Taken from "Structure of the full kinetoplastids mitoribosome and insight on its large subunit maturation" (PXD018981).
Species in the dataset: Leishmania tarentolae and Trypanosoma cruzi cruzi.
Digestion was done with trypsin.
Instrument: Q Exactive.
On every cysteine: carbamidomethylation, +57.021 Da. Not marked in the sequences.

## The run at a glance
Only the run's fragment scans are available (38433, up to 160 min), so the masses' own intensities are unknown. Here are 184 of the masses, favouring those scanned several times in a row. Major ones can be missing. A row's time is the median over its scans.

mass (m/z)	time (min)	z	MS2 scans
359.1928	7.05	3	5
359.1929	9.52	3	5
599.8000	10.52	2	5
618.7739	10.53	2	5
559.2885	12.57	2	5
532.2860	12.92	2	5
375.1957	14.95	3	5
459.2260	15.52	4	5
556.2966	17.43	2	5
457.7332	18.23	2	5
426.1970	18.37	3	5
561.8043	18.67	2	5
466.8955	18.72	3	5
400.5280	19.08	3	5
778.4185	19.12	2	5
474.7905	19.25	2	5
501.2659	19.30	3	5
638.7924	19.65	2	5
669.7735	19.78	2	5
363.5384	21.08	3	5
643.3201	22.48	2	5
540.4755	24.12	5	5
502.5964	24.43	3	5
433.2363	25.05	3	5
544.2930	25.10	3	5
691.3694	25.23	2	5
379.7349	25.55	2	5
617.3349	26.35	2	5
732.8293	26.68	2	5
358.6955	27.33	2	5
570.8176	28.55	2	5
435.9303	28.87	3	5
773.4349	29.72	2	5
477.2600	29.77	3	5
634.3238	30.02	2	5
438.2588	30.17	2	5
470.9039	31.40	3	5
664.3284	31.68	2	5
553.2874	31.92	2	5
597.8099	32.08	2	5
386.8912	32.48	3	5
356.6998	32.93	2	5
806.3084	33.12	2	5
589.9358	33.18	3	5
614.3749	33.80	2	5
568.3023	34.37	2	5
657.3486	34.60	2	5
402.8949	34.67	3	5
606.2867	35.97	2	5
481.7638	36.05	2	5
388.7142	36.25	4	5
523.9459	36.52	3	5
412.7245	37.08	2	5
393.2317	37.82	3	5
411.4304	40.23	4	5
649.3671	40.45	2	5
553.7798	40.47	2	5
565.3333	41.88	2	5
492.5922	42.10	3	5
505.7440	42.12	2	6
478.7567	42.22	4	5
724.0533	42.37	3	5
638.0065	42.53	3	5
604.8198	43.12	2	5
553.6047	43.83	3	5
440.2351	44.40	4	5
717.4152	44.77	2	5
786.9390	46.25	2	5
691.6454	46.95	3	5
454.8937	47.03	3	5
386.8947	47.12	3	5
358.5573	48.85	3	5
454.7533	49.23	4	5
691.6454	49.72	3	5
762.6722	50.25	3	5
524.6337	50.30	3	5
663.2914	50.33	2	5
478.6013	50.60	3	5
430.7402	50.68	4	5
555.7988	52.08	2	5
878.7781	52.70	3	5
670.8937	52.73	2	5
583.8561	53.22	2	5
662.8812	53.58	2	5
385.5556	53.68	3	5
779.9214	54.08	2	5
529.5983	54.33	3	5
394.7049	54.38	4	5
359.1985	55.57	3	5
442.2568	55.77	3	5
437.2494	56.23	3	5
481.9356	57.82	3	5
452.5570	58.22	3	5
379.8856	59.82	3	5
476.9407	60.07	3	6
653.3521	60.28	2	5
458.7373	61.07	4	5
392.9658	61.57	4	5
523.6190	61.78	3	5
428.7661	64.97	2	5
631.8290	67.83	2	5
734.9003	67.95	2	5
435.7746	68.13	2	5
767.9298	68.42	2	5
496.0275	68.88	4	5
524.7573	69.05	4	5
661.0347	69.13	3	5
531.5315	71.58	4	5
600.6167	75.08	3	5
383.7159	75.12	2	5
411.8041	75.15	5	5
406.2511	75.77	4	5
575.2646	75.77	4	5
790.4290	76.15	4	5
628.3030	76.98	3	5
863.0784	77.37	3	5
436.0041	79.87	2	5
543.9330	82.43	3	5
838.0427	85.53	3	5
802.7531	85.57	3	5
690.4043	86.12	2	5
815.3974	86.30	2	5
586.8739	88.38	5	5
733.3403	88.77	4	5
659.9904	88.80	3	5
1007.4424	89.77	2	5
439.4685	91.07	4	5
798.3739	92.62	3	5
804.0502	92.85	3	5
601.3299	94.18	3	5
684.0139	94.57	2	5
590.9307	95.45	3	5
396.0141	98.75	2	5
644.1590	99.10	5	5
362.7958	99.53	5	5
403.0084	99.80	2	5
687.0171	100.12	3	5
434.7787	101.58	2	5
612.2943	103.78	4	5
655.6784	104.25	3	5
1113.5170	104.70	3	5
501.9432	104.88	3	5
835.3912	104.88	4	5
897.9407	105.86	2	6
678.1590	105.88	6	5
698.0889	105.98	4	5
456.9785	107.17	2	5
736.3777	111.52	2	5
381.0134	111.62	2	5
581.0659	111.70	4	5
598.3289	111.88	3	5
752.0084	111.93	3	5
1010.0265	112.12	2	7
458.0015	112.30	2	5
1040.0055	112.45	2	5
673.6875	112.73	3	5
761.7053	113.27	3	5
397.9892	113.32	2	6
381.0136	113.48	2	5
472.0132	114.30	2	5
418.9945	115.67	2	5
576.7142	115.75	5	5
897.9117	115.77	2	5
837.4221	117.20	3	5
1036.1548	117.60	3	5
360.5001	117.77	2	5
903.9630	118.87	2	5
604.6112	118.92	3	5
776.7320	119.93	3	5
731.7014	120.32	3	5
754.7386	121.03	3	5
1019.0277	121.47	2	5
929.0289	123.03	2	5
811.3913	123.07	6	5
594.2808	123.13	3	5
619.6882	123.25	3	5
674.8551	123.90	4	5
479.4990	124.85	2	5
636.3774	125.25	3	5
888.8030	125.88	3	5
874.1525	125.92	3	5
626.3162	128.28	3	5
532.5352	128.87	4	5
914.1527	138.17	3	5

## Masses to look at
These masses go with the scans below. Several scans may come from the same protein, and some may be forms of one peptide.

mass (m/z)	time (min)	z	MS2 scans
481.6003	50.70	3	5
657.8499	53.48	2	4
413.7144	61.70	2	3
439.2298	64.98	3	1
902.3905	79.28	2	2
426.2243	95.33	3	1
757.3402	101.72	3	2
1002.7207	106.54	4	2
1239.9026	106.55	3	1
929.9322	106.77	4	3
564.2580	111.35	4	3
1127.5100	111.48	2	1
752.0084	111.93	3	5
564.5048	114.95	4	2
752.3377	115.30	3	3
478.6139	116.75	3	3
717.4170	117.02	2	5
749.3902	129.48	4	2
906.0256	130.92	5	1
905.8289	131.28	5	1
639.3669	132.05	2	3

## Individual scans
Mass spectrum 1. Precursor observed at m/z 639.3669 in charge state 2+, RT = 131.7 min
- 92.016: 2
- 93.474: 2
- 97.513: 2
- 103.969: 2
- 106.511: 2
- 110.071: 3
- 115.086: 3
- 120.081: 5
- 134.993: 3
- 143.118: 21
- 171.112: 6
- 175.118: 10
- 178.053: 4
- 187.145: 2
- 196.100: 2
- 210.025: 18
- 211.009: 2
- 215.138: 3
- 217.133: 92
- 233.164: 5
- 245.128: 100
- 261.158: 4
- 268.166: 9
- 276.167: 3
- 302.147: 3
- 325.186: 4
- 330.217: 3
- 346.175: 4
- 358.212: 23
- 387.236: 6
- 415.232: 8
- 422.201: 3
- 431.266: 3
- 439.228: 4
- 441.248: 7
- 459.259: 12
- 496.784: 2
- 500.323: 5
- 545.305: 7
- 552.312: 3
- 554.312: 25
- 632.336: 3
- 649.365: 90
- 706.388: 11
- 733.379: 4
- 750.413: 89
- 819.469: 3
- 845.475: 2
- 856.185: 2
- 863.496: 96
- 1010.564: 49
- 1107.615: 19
Peaks accounted for: y1 +R 175.118 | y2 +T 276.167 | y3 +Y 439.228 | y4 +L 552.312 | y5 +P 649.365 | y5(2+) 325.186 | y6 +T 750.413 | y7 +I 863.496 | y8 +F 1010.564 | y9 +P 1107.615 | y9(2+) 554.312 | b2 +GL 171.112 | b3 +P 268.166 | b4 +F 415.232 | y3-NH3 422.201 | y5-NH3 632.336 | y6-NH3 733.379 | y8-H2O(2+) 496.784 | y9-H2O(2+) 545.305 | a2 143.118 | a4 387.236 | IT-CO internal 187.145 | IT internal 215.138 | PF-CO internal 217.133 | FI-CO internal 233.164 | PF internal 245.128 | FI internal 261.158 | LPF internal 358.212 | PFIT internal 459.259 | imm F 120.081
Top hit: GLPFITPLYTR
Est. probability: 99%
From: Uncharacterized protein (ECC02_003325, A0A7J6YAK2, Trypanosoma cruzi)

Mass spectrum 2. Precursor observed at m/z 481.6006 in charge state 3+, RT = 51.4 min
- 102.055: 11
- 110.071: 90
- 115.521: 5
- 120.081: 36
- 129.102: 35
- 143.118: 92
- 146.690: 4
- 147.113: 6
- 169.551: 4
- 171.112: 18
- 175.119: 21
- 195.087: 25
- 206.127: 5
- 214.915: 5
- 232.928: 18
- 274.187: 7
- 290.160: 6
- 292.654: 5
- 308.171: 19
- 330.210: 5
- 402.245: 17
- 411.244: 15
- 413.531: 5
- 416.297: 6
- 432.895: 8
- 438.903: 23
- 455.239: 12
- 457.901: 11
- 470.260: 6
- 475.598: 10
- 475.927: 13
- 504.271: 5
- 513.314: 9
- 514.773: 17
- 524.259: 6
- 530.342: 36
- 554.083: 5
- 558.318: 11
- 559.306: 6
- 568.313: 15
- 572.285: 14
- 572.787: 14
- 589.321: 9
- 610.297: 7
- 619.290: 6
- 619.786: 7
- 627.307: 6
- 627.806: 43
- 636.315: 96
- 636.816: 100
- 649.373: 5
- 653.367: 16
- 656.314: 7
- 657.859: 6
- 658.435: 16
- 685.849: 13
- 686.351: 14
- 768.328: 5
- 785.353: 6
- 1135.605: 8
Peaks accounted for: y1 +K 147.113 | y3 +IR 416.297 | y4 +N 530.342 | y5 +K 658.435 | y9(2+) 568.313 | y11(2+) +GI 653.367 | b2 +HG 195.087 | b3 +I 308.171 | b4 +F 455.239 | b6 +SN 656.314 | b7 +E 785.353 | y1-H2O 129.102 | y4-NH3 513.314 | y9-H2O(2+) 559.306 | b3-H2O 290.160 | b5-H2O 524.259 | b7-NH3 768.328 | parent-H2O(3+) 475.598 | parent-NH3(3+) 475.927 | imm E 102.055 | imm H 110.071 | imm F 120.081
Top hit: HGIFSNEKNIRK
Est. probability: 99%
From: Uncharacterized protein (ECC02_003325, A0A7J6YAK2, Trypanosoma cruzi)

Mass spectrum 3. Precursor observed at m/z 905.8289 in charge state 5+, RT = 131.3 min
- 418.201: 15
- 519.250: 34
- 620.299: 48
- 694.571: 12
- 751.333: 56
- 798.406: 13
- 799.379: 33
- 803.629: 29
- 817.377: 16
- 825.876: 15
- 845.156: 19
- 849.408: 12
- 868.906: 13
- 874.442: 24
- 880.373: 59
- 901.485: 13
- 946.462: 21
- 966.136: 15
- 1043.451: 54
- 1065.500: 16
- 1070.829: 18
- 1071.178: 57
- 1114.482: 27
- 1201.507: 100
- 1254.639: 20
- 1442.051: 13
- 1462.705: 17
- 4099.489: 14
Peaks accounted for: y3 +DQR 418.201 | y4 +T 519.250 | y5 +T 620.299 | y6 +M 751.333 | y7 +E 880.373 | y8 +Y 1043.451 | y9 +A 1114.482 | y10 +S 1201.507 | b21(3+) 798.406 | b23(3+) +NN 874.442 | b25(3+) +TD 946.462 | b29(3+) 1070.829
Top hit: GYVFGQRELHQLLGRPHGFEANNTDGSNDISAYEMTTDQR isolated at M+1
Est. probability: 80%
From: Uncharacterized protein (ECC02_003325, A0A7J6YAK2, Trypanosoma cruzi), if the peptide is right

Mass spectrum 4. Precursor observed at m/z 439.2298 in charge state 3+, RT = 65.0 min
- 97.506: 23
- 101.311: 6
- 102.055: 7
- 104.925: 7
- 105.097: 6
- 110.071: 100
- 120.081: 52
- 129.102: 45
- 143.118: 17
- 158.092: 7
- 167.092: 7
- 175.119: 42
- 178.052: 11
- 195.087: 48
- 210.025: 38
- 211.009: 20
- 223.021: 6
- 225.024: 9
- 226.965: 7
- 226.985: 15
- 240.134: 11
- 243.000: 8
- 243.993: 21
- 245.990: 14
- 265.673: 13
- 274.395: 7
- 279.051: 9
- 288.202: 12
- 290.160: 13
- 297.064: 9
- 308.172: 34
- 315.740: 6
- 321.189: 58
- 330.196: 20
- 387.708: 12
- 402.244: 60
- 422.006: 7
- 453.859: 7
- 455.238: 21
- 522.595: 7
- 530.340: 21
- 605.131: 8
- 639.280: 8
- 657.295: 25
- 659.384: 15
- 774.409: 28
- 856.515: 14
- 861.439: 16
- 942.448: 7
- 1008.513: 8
Against scan 2, this peptide measures about 127.11 Da lighter. The peaks in common include scan 2's b2, b3 and b4.
Peaks accounted for: y1 +R 175.119 | y2 +I 288.202 | y3 +N 402.244 | y4 +K 530.340 | y4(2+) 265.673 | y5 +E 659.384 | y5(2+) 330.196 | y6 +N(deam) 774.409 | y6(2+) 387.708 | y7 +S 861.439 | y8 +F 1008.513 | b2 +HG 195.087 | b3 +I 308.172 | b4 +F 455.238 | b6 +SN(deam) 657.295 | y1-NH3 158.092 | y5-H2O(2+) 321.189 | b3-H2O 290.160 | b6-H2O 639.280 | a2 167.092 | imm E 102.055 | imm H 110.071 | imm F 120.081
Top hit: HGIFSN(deam)EKNIR
Est. probability: 99%
From: Uncharacterized protein (ECC02_003325, A0A7J6YAK2, Trypanosoma cruzi)

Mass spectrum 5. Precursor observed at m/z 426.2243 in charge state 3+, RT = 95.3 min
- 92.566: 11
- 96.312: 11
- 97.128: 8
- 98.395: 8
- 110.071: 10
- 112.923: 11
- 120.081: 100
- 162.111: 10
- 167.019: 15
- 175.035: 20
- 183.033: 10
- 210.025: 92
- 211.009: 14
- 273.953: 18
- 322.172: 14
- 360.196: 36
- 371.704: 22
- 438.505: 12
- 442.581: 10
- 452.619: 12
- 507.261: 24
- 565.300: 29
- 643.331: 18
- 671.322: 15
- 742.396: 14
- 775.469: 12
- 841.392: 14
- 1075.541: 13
Peaks accounted for: y3 +GQR 360.196 | y4 +F 507.261 | y9(2+) 565.300 | b5 671.322 | a5 643.331 | imm F 120.081
Top hit: FFRGYVFGQR
Est. probability: 85%
From: Uncharacterized protein (ECC02_003325, A0A7J6YAK2, Trypanosoma cruzi)

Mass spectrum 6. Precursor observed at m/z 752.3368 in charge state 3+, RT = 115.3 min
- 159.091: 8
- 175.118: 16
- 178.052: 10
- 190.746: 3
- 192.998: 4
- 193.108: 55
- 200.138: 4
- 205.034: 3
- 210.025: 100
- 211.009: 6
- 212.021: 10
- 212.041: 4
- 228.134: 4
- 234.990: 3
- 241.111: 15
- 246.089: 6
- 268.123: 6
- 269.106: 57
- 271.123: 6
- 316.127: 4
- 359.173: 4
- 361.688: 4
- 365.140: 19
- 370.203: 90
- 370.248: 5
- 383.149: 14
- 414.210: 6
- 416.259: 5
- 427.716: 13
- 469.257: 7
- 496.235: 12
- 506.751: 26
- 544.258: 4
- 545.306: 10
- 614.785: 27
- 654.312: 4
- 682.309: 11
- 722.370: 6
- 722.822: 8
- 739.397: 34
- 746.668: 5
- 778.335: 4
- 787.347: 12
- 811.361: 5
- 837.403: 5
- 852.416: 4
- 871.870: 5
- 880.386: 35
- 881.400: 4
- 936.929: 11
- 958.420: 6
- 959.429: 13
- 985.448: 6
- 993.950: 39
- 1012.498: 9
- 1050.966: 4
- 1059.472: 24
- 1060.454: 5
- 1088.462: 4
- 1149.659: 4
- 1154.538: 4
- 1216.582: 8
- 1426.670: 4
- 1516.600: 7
Peaks accounted for: y1 +R 175.118 | y3 +FF 469.257 | y5 +NR 739.397 | y5(2+) 370.203 | y6(2+) +N(deam) 427.716 | y8 +AS 1012.498 | y8(2+) 506.751 | y10(2+) +TD 614.785 | y12(2+) +TD 722.822 | y13(2+) +E 787.347 | y14(2+) +W 880.386 | y15(2+) +L 936.929 | y16(2+) +N 993.950 | y17(2+) +M 1059.472 | b2 +HM 269.106 | b3 +N 383.149 | b4 +L 496.235 | b5 +W 682.309 | b6 +E 811.361 | b13 1516.600 | y5-NH3 722.370 | y5-NH3(2+) 361.688 | y6-NH3 837.403 | y13-H2O(2+) 778.335 | y14-NH3(2+) 871.870 | y16-NH3(2+) 985.448 | y17-NH3(2+) 1050.966 | b3-H2O 365.140 | a2 241.111 | parent-NH3(3+) 746.668 | NL-CO internal 200.138 | NL internal 228.134 | MN internal 246.089 | WE internal 316.127 | MNL internal 359.173 | NLW internal 414.210 | imm W 159.091
Top hit: HMNLWETDTDASN(deam)NRFFR
Est. probability: 99%
From: Uncharacterized protein (ECC02_003325, A0A7J6YAK2, Trypanosoma cruzi)

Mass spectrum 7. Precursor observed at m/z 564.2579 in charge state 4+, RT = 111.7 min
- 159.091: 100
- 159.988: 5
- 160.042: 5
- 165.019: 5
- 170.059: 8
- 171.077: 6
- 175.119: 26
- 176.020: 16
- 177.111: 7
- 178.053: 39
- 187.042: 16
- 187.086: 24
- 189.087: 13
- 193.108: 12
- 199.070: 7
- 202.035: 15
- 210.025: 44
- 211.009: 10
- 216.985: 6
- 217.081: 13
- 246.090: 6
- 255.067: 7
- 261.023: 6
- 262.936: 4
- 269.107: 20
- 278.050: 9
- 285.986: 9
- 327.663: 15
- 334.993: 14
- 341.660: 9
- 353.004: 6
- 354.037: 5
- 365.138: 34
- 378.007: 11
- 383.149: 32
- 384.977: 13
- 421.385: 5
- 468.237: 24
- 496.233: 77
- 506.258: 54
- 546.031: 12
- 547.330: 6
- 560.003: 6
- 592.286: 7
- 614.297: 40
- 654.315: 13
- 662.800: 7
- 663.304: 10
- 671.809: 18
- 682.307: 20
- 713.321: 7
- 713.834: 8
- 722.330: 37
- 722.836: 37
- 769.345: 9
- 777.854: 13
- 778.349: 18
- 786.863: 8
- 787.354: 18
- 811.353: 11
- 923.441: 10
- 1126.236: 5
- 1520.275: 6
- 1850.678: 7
Compared with scan 6, this peptide measures about 0.99 Da lighter. Recurring here: that scan's b2, b3, b4, b5, b6 and y1. Moved by the same mass, divided by the ion's charge: that scan's y8(2+) to 506.258, y10(2+) to 614.297, y12(2+) to 722.330.
Peaks accounted for: y1 +R 175.119 | y8(2+) 506.258 | y10(2+) +TD 614.297 | y11(2+) +D 671.809 | y12(2+) +T 722.330 | b2 +HM 269.107 | b3 +N 383.149 | b4 +L 496.233 | b5 +W 682.307 | b5(2+) 341.660 | b6 +E 811.353 | y7-NH3 923.441 | y11-H2O(2+) 662.800 | y12-H2O(2+) 713.321 | y13-H2O(2+) 777.854 | b3-H2O 365.138 | a4 468.237 | a5 654.315 | parent-NH3(4+) 560.003 | TD-CO internal 189.087 | TD-H2O internal 199.070 | TD internal 217.081 | MN internal 246.090 | imm W 159.091 | y11-H2O(2+) 13C 663.304 | y12(2+) 13C 722.836 | y13-H2O(2+) 13C 778.349
Top hit: HMNLWETDTDASNNRFFR
Est. probability: 99%
From: Uncharacterized protein (ECC02_003325, A0A7J6YAK2, Trypanosoma cruzi)

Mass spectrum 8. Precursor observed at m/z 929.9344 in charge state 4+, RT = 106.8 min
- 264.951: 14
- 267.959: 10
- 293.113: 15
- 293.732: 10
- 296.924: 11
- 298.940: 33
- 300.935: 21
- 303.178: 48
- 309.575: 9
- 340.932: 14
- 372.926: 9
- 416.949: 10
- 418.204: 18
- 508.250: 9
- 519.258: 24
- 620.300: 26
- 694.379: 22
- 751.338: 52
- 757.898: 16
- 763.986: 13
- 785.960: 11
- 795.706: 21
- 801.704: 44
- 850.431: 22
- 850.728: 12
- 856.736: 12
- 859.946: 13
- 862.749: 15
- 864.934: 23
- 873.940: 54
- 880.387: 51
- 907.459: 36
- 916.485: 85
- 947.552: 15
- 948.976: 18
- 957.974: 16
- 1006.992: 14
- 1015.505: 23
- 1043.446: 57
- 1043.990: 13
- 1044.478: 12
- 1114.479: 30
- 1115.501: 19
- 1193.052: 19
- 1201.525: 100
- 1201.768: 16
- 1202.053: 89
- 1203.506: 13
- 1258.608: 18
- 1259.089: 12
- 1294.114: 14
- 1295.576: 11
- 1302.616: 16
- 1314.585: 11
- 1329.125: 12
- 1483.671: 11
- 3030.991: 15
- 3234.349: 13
Peaks accounted for: y2 +QR 303.178 | y3 +D 418.204 | y4 +T 519.258 | y5 +T 620.300 | y6 +M 751.338 | y7 +E 880.387 | y8 +Y 1043.446 | y9 +A 1114.479 | y10 +S 1201.525 | y11 +I 1314.585 | b4 508.250 | b8 947.552 | b13(2+) 757.898 | b15(2+) +AN 850.431 | b16(2+) +N 907.459 | b17(2+) +T 957.974 | b18(2+) +D 1015.505 | b19(2+) +G 1043.990 | b22(2+) +SND 1202.053 | b22(3+) 801.704 | b23(2+) +I 1258.608 | b27(2+) 1483.671 | b17-H2O(2+) 948.976 | b18-NH3(2+) 1006.992 | b22-H2O(2+) 1193.052 | b25-NH3(2+) 1329.125 | YE internal 293.113
Top hit: ELHQLLGRPHGFEANNTDGSNDISAYEMTTDQR
Est. probability: 99%
From: Uncharacterized protein (ECC02_003325, A0A7J6YAK2, Trypanosoma cruzi)

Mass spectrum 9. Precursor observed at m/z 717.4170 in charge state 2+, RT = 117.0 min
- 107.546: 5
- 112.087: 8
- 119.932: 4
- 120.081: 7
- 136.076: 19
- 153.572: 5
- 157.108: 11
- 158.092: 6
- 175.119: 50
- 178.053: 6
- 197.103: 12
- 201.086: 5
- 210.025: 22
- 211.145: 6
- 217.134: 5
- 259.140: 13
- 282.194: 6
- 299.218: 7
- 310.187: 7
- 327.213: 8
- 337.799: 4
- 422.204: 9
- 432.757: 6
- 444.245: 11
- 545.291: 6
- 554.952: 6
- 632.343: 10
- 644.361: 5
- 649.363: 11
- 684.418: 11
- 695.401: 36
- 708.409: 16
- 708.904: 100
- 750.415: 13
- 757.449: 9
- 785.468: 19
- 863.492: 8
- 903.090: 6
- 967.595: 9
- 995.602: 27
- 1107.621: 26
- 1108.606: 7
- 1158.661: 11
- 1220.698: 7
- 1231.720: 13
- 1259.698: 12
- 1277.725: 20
Compared with scan 1, this peptide measures about 156.10 Da heavier. Recurring here: that scan's y1, y5, y6, y7 and y9. Shifted by that mass: scan 1's b2 to 327.213 (b3 here).
Peaks accounted for: y1 +R 175.119 | y5 649.363 | y6 +T 750.415 | y7 +I 863.492 | y9 +PF 1107.621 | y10 +L 1220.698 | y11 +G 1277.725 | b3 +RGL 327.213 | b6 +PFI 684.418 | b7 +T 785.468 | b9 +PL 995.602 | b10 +Y 1158.661 | b11 +T 1259.698 | y1-H2O 157.108 | y1-NH3 158.092 | y2-NH3 259.140 | y3-NH3 422.204 | y5-NH3 632.343 | b2-NH3 197.103 | b3-NH3 310.187 | b8-H2O(2+) 432.757 | a3 299.218 | a11 1231.720 | parent-H2O(2+) 708.409 | parent-NH3(2+) 708.904 | LP internal 211.145 | imm R-NH3 112.087 | imm F 120.081 | imm Y 136.076
Top hit: RGLPFITPLYTR
Est. probability: 99%
From: Uncharacterized protein (ECC02_003325, A0A7J6YAK2, Trypanosoma cruzi)

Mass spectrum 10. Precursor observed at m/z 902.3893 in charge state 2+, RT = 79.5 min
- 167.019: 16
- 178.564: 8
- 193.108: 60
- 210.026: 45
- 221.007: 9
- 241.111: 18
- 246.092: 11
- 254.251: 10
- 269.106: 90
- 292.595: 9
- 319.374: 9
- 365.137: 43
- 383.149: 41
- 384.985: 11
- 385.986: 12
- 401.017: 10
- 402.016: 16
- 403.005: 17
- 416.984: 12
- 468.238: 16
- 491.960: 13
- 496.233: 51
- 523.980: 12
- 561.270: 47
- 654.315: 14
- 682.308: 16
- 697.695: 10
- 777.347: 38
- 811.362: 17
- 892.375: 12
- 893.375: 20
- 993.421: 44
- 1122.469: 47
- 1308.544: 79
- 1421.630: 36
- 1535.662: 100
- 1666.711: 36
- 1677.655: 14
Relative to scan 7, the neutral mass is about 450.24 Da lighter. Recurring here: that scan's b2, b3, b4, b5 and b6.
Peaks accounted for: y5 561.270 | y7 +TD 777.347 | y8 +D 892.375 | y9 +T 993.421 | y10 +E 1122.469 | y11 +W 1308.544 | y12 +L 1421.630 | y13 +N 1535.662 | y14 +M 1666.711 | b2 +HM 269.106 | b3 +N 383.149 | b4 +L 496.233 | b5 +W 682.308 | b6 +E 811.362 | b3-H2O 365.137 | a2 241.111 | a4 468.238 | a5 654.315 | parent-H2O(2+) 893.375 | MN internal 246.092
Top hit: HMNLWETDTDASNNR
Est. probability: 99%
From: Uncharacterized protein (ECC02_003325, A0A7J6YAK2, Trypanosoma cruzi)

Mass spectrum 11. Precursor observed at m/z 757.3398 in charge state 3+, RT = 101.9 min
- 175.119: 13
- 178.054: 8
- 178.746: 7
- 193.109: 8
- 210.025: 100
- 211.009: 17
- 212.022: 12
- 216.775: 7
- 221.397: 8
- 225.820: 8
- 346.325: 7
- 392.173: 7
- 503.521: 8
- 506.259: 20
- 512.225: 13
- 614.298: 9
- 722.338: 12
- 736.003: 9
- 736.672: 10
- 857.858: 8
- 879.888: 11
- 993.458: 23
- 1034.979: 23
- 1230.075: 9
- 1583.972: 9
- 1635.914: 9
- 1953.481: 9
Against scan 7, this peptide measures about 16.00 Da heavier. Recurring here: scan 7's y1, y8(2+), y10(2+) and y12(2+). Moved by the same mass: that scan's b4 to 512.225.
Peaks accounted for: y1 +R 175.119 | y8(2+) 506.259 | y10(2+) +TD 614.298 | y12(2+) +TD 722.338 | y14(2+) +WE 879.888 | y16(2+) +NL 993.458 | b4 512.225 | parent-CH4SO(3+) 736.003
Top hit: HM(ox)NLWETDTDASNNRFFR
Est. probability: 90%
From: Uncharacterized protein (ECC02_003325, A0A7J6YAK2, Trypanosoma cruzi)

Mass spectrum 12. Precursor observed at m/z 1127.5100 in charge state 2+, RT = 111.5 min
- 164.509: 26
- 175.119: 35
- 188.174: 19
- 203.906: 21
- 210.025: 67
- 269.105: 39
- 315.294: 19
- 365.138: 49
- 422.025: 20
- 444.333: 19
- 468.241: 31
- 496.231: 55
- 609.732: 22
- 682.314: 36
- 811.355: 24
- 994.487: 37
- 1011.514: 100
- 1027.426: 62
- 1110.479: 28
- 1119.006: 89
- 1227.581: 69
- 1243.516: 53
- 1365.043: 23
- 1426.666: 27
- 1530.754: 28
The same neutral mass as scan 7, in a different charge state and at about the same time. Shared peaks include that scan's b2, b4, b5, b6 and y1.
Peaks accounted for: y1 +R 175.119 | y8 1011.514 | y10 +TD 1227.581 | b2 +HM 269.105 | b4 +NL 496.231 | b5 +W 682.314 | b6 +E 811.355 | b8 +TD 1027.426 | b10 +TD 1243.516 | y8-NH3 994.487 | b3-H2O 365.138 | b9-H2O 1110.479 | a4 468.241 | parent-NH3(2+) 1119.006
Top hit: HMNLWETDTDASNNRFFR
Est. probability: 90%
From: Uncharacterized protein (ECC02_003325, A0A7J6YAK2, Trypanosoma cruzi)

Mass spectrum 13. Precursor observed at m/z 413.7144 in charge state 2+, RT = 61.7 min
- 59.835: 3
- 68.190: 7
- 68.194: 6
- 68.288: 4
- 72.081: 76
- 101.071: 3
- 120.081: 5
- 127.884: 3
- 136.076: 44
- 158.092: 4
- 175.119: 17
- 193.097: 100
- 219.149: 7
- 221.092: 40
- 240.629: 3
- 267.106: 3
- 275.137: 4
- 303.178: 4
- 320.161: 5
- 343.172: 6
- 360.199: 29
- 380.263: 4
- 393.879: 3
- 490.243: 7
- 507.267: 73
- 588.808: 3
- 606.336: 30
Relative to scan 5, the neutral mass is about 450.24 Da lighter. Shared peaks include that scan's y3 and y4. Moved by the same mass: scan 5's b5 to 221.092 (b2 here).
Peaks accounted for: y1 +R 175.119 | y2 +Q 303.178 | y3 +G 360.199 | y4 +F 507.267 | y5 +V 606.336 | b2 +GY 221.092 | b3 +V 320.161 | y1-NH3 158.092 | y3-NH3 343.172 | y4-NH3 490.243 | a2 193.097 | imm V 72.081 | imm Q 101.071 | imm F 120.081 | imm Y 136.076
Top hit: GYVFGQR
Est. probability: 99%
From: Uncharacterized protein (ECC02_003325, A0A7J6YAK2, Trypanosoma cruzi)

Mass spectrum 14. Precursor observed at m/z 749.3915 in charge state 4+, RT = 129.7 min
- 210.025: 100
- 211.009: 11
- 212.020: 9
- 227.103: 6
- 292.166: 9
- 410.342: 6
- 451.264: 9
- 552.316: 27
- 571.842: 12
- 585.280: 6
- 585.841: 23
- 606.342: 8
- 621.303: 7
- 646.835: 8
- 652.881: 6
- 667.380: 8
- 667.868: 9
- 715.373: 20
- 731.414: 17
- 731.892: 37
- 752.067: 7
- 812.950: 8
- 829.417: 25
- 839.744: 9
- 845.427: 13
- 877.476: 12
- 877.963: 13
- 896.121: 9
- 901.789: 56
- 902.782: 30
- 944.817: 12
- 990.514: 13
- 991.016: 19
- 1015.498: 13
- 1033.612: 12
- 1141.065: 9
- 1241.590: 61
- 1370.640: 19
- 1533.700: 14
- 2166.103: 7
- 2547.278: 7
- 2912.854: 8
Peaks accounted for: y3 +LYR 451.264 | y4 +T 552.316 | y5 +Y 715.373 | y6 +N 829.417 | y7 +W 1015.498 | y9 +PE 1241.590 | y9(2+) 621.303 | y10 +E 1370.640 | y11 +Y 1533.700 | y22(3+) 901.789 | b2 +YK 292.166 | b11(2+) 606.342 | b13(2+) +LH 731.414 | b14(2+) +Y 812.950 | b15(2+) +E 877.476 | b17(2+) +PE 990.514 | b18 +W 2166.103 | EP internal 227.103 | b17(2+) 13C 991.016
Top hit: YKGIPRPAITNLHYEPEWNYTLYR
Est. probability: 90%
From: Uncharacterized protein (ECC02_003325, A0A7J6YAK2, Trypanosoma cruzi)

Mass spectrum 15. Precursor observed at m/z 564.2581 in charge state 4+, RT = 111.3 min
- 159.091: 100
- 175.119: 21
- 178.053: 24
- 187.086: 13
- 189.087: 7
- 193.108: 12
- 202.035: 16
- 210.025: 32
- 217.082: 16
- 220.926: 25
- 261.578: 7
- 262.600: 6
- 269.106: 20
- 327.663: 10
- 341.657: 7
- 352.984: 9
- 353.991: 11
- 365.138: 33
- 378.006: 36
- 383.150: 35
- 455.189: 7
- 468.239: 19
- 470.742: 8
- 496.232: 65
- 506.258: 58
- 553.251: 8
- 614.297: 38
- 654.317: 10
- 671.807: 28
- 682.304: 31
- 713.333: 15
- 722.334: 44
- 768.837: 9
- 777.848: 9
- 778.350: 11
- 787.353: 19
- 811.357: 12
The same precursor as scan 7 and at about the same time. Shared peaks include scan 7's b5, b5(2+), b6, y1, y8(2+), y10(2+), y11(2+) and y12(2+).
Peaks accounted for: y1 +R 175.119 | y7(2+) 470.742 | y8(2+) +A 506.258 | y10(2+) +TD 614.297 | y11(2+) +D 671.807 | y12(2+) +T 722.334 | b2 +HM 269.106 | b3 +N 383.150 | b4 +L 496.232 | b5 +W 682.304 | b5(2+) 341.657 | b6 +E 811.357 | y12-H2O(2+) 713.333 | y13-H2O(2+) 777.848 | y13-NH3(2+) 778.350 | b3-H2O 365.138 | a4 468.239 | a5 654.317 | TD-CO internal 189.087 | TD internal 217.082 | imm W 159.091
Top hit: HMNLWETDTDASNNRFFR
Est. probability: 99%
From: Uncharacterized protein (ECC02_003325, A0A7J6YAK2, Trypanosoma cruzi)

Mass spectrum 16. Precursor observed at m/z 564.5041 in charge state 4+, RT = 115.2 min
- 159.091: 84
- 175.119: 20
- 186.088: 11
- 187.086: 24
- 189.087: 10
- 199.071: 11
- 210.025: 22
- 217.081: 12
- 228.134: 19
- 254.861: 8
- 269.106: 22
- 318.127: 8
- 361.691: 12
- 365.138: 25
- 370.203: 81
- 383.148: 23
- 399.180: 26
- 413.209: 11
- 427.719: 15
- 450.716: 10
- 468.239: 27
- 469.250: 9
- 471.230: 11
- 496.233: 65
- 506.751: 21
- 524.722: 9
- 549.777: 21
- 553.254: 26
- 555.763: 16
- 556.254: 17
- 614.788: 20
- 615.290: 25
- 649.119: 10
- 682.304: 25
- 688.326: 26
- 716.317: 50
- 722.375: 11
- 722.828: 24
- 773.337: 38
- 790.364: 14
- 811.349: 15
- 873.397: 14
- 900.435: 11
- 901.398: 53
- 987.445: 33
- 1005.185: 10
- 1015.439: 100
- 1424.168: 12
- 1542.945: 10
Same neutral mass as scan 6, in a different charge state and at about the same time. Shared peaks include scan 6's b6, y1, y3, y5(2+), y6(2+), y8(2+), y10(2+) and y12(2+).
Peaks accounted for: y1 +R 175.119 | y3 +FF 469.250 | y5(2+) +NR 370.203 | y6(2+) +N(deam) 427.719 | y7(2+) +S 471.230 | y8(2+) +A 506.751 | y10(2+) +TD 614.788 | y12(2+) +TD 722.828 | b2 +HM 269.106 | b3 +N 383.148 | b4 +L 496.233 | b5 +W 682.304 | b6 +E 811.349 | y5-NH3 722.375 | y5-NH3(2+) 361.691 | b3-H2O 365.138 | a4 468.239 | TD-CO internal 189.087 | TD-H2O internal 199.071 | TD internal 217.081 | NL internal 228.134 | TDT internal 318.127 | imm W 159.091 | y10(2+) 13C 615.290
Top hit: HMNLWETDTDASN(deam)NRFFR
Est. probability: 98%
From: Uncharacterized protein (ECC02_003325, A0A7J6YAK2, Trypanosoma cruzi)

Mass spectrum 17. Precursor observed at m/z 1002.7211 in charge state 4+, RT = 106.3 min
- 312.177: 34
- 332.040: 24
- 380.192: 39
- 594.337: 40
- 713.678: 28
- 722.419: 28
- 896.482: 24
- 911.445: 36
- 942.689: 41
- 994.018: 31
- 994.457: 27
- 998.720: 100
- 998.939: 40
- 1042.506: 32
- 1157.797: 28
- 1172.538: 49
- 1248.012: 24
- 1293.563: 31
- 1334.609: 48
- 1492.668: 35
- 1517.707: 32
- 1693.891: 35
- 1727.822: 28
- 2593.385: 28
Relative to scan 8, this peptide measures about 291.15 Da heavier. Moved by the same mass: that scan's y2 to 594.337 (y4 here), y5 to 911.445 (y7 here), y6 to 1042.506 (y8 here), y8 to 1334.609 (y10 here), y10 to 1492.668 (y12 here).
Peaks accounted for: y4 594.337 | y7 +TTD 911.445 | y8 +M 1042.506 | y10 +YE 1334.609 | y12 +SA 1492.668 | b3 +ELH 380.192
Top hit: ELHQLLGRPHGFEANNTDGSNDISAYEMTTDQRYK
Est. probability: 60%
From: Uncharacterized protein (ECC02_003325, A0A7J6YAK2, Trypanosoma cruzi), if the peptide is right

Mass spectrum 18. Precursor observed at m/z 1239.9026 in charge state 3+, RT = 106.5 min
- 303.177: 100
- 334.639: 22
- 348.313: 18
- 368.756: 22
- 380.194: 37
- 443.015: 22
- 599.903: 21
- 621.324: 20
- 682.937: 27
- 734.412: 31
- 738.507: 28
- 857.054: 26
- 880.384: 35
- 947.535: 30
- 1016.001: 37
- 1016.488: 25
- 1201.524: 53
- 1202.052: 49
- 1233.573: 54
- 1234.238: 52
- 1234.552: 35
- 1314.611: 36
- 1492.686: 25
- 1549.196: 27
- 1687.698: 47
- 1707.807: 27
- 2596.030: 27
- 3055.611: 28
Peaks accounted for: y2 +QR 303.177 | y7 880.384 | y10 +SAY 1201.524 | y11 +I 1314.611 | y15 1687.698 | b3 +ELH 380.194 | b5 +QL 621.324 | b6 +L 734.412 | b8 +GR 947.535 | b22(2+) 1202.052 | b28(2+) 1549.196 | parent-H2O(3+) 1233.573
Top hit: ELHQLLGRPHGFEANNTDGSNDISAYEMTTDQR isolated at M+1
Est. probability: 85%
From: Uncharacterized protein (ECC02_003325, A0A7J6YAK2, Trypanosoma cruzi)

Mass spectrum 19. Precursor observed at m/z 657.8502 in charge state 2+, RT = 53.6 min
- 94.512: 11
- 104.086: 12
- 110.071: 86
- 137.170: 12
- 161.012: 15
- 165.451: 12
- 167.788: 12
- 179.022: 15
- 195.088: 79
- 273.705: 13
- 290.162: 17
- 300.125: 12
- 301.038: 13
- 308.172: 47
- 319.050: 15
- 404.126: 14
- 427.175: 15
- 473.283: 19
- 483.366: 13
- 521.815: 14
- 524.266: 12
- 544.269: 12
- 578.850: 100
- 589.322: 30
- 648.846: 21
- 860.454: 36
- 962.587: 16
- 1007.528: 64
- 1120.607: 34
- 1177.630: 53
Compared with scan 4, the neutral mass is about 0.98 Da lighter. The peaks in common include that scan's b2 and b3. Shifted by that mass: that scan's y7 to 860.454, y8 to 1007.528.
Peaks accounted for: y7 860.454 | y8 +F 1007.528 | y9 +I 1120.607 | y10 +G 1177.630 | y10(2+) 589.322 | b2 +HG 195.088 | b3 +I 308.172 | b3-H2O 290.162 | b5-H2O 524.266 | parent-H2O(2+) 648.846 | imm H 110.071
Top hit: HGIFSNEKNIR
Est. probability: 90%
From: Uncharacterized protein (ECC02_003325, A0A7J6YAK2, Trypanosoma cruzi)

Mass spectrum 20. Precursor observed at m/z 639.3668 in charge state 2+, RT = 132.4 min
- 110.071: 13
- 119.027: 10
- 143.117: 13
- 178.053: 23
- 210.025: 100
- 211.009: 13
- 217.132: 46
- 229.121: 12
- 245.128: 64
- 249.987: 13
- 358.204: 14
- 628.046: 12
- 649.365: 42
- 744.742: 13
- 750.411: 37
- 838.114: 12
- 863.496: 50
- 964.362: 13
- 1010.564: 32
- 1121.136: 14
Same precursor as scan 1. Shared peaks include scan 1's y5, y6, y7 and y8.
Peaks accounted for: y5 649.365 | y6 +T 750.411 | y7 +I 863.496 | y8 +F 1010.564 | a2 143.117
Top hit: GLPFITPLYTR
Est. probability: 90%
From: Uncharacterized protein (ECC02_003325, A0A7J6YAK2, Trypanosoma cruzi)

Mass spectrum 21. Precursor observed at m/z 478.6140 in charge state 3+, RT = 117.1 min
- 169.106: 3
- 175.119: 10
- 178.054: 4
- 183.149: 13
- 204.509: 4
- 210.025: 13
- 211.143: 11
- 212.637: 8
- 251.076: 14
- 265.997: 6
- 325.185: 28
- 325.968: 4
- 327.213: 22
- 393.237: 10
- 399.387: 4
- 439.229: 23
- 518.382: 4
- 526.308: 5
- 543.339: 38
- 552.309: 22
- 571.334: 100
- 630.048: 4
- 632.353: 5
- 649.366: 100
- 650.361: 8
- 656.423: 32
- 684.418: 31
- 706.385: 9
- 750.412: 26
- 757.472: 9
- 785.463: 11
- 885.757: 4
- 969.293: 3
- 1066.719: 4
Same neutral mass as scan 9, at another charge and at about the same time. Shared peaks include scan 9's b3, b6, b7, y1, y5 and y6.
Peaks accounted for: y1 +R 175.119 | y3 +YT 439.229 | y4 +L 552.309 | y5 +P 649.366 | y5(2+) 325.185 | y6 +T 750.412 | b3 +RGL 327.213 | b4(2+) +P 212.637 | b5 +F 571.334 | b6 +I 684.418 | b7 +T 785.463 | b7(2+) 393.237 | a5 543.339 | a6 656.423 | a7 757.472 | LP-CO internal 183.149 | LP internal 211.143
Top hit: RGLPFITPLYTR
Est. probability: 99%
From: Uncharacterized protein (ECC02_003325, A0A7J6YAK2, Trypanosoma cruzi)

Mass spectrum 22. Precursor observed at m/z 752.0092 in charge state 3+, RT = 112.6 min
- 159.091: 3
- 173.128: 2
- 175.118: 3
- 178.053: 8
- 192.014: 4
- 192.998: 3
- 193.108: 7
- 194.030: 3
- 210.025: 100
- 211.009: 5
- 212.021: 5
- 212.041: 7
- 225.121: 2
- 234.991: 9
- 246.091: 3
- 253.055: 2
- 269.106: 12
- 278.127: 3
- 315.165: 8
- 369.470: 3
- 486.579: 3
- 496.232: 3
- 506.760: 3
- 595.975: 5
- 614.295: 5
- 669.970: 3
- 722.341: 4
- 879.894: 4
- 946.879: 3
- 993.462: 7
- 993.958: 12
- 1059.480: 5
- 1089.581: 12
Same neutral mass as scan 12, in a different charge state. The peaks in common include that scan's b2, b4 and y1.
Peaks accounted for: y1 +R 175.118 | y10(2+) 614.295 | y12(2+) +TD 722.341 | y14(2+) +WE 879.894 | y16(2+) +NL 993.462 | b2 +HM 269.106 | b4 +NL 496.232 | imm W 159.091 | y16(2+) 13C 993.958
Top hit: HMNLWETDTDASNNRFFR
Est. probability: 90%
From: Uncharacterized protein (ECC02_003325, A0A7J6YAK2, Trypanosoma cruzi)

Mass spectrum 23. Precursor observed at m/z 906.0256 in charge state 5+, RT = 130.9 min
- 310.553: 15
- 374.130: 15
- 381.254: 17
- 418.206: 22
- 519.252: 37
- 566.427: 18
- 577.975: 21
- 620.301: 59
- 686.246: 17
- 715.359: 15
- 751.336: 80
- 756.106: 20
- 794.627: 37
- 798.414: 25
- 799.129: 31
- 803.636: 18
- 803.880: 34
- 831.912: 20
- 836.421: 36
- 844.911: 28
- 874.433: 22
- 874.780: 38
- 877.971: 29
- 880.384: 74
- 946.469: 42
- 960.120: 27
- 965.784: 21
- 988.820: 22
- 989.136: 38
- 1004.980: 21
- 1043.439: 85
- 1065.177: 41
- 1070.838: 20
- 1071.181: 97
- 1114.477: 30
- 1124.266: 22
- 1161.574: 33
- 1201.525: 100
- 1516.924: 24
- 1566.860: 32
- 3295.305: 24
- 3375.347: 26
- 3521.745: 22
Peaks accounted for: y3 +DQR 418.206 | y4 +T 519.252 | y5 +T 620.301 | y6 +M 751.336 | y7 +E 880.384 | y8 +Y 1043.439 | y9 +A 1114.477 | y10 +S 1201.525 | y29(3+) 1070.838 | b15(2+) 877.971 | b21(3+) 798.414 | b22(3+) +N 836.421 | b23(3+) +N 874.433 | b25(3+) +TD 946.469 | b29(3+) 1071.181 | b32(3+) +ISA 1161.574
Top hit: GYVFGQRELHQLLGRPHGFEANNTDGSN(deam)DISAYEMTTDQR isolated at M+1
Est. probability: 20%
Alternatives: GYVFGQRELHQLLGRPHGFEANNTDGSNDISAYEMTTDQR isolated at M+2 (20%); GYVFGQRELHQLLGRPHGFEAN(deam)NTDGSNDISAYEMTTDQR isolated at M+1 (20%); GYVFGQRELHQLLGRPHGFEANN(deam)TDGSNDISAYEMTTDQR isolated at M+1 (20%)
A deamidated peptide is hard to tell from a heavier isotope of the unmodified one.
From: Uncharacterized protein (ECC02_003325, A0A7J6YAK2, Trypanosoma cruzi), if the peptide is right

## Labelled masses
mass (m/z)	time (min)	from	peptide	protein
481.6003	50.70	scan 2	HGIFSNEKNIRK	Uncharacterized protein (A0A7J6YAK2)
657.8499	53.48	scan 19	HGIFSNEKNIR	Uncharacterized protein (A0A7J6YAK2)
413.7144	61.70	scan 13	GYVFGQR	Uncharacterized protein (A0A7J6YAK2)
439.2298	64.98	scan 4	HGIFSN(deam)EKNIR	Uncharacterized protein (A0A7J6YAK2)
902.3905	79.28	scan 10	HMNLWETDTDASNNR	Uncharacterized protein (A0A7J6YAK2)
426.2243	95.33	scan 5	FFRGYVFGQR	Uncharacterized protein (A0A7J6YAK2)
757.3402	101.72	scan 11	HM(ox)NLWETDTDASNNRFFR	Uncharacterized protein (A0A7J6YAK2)
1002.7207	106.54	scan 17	ELHQLLGRPHGFEANNTDGSNDISAYEMTTDQRYK (uncertain)	Uncharacterized protein (A0A7J6YAK2), if the peptide is right
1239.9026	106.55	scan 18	ELHQLLGRPHGFEANNTDGSNDISAYEMTTDQR isolated at M+1	Uncharacterized protein (A0A7J6YAK2)
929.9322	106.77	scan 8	ELHQLLGRPHGFEANNTDGSNDISAYEMTTDQR	Uncharacterized protein (A0A7J6YAK2)
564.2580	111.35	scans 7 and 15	HMNLWETDTDASNNRFFR	Uncharacterized protein (A0A7J6YAK2)
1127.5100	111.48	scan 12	HMNLWETDTDASNNRFFR	Uncharacterized protein (A0A7J6YAK2)
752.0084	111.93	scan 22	HMNLWETDTDASNNRFFR	Uncharacterized protein (A0A7J6YAK2)
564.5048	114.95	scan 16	HMNLWETDTDASN(deam)NRFFR	Uncharacterized protein (A0A7J6YAK2)
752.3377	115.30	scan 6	HMNLWETDTDASN(deam)NRFFR	Uncharacterized protein (A0A7J6YAK2)
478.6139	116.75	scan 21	RGLPFITPLYTR	Uncharacterized protein (A0A7J6YAK2)
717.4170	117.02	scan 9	RGLPFITPLYTR	Uncharacterized protein (A0A7J6YAK2)
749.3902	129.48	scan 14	YKGIPRPAITNLHYEPEWNYTLYR	Uncharacterized protein (A0A7J6YAK2)
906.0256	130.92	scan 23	GYVFGQRELHQLLGRPHGFEANNTDGSN(deam)DISAYEMTTDQR isolated at M+1 (only a guess)	Uncharacterized protein (A0A7J6YAK2), if the peptide is right
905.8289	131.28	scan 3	GYVFGQRELHQLLGRPHGFEANNTDGSNDISAYEMTTDQR isolated at M+1 (uncertain)	Uncharacterized protein (A0A7J6YAK2), if the peptide is right
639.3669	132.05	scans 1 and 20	GLPFITPLYTR	Uncharacterized protein (A0A7J6YAK2)

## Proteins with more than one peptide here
- Scans 1, 2, 4, 5, 6, 7, 8, 9, 10, 11, 12, 13, 14, 15, 16, 18, 19, 20, 21 and 22: 10 peptides of Uncharacterized protein (ECC02_003325, A0A7J6YAK2, Trypanosoma cruzi). These scans cover residues 112-123 and 126-219 of its 1827 residues. Scans 3, 17 and 23 may belong here too.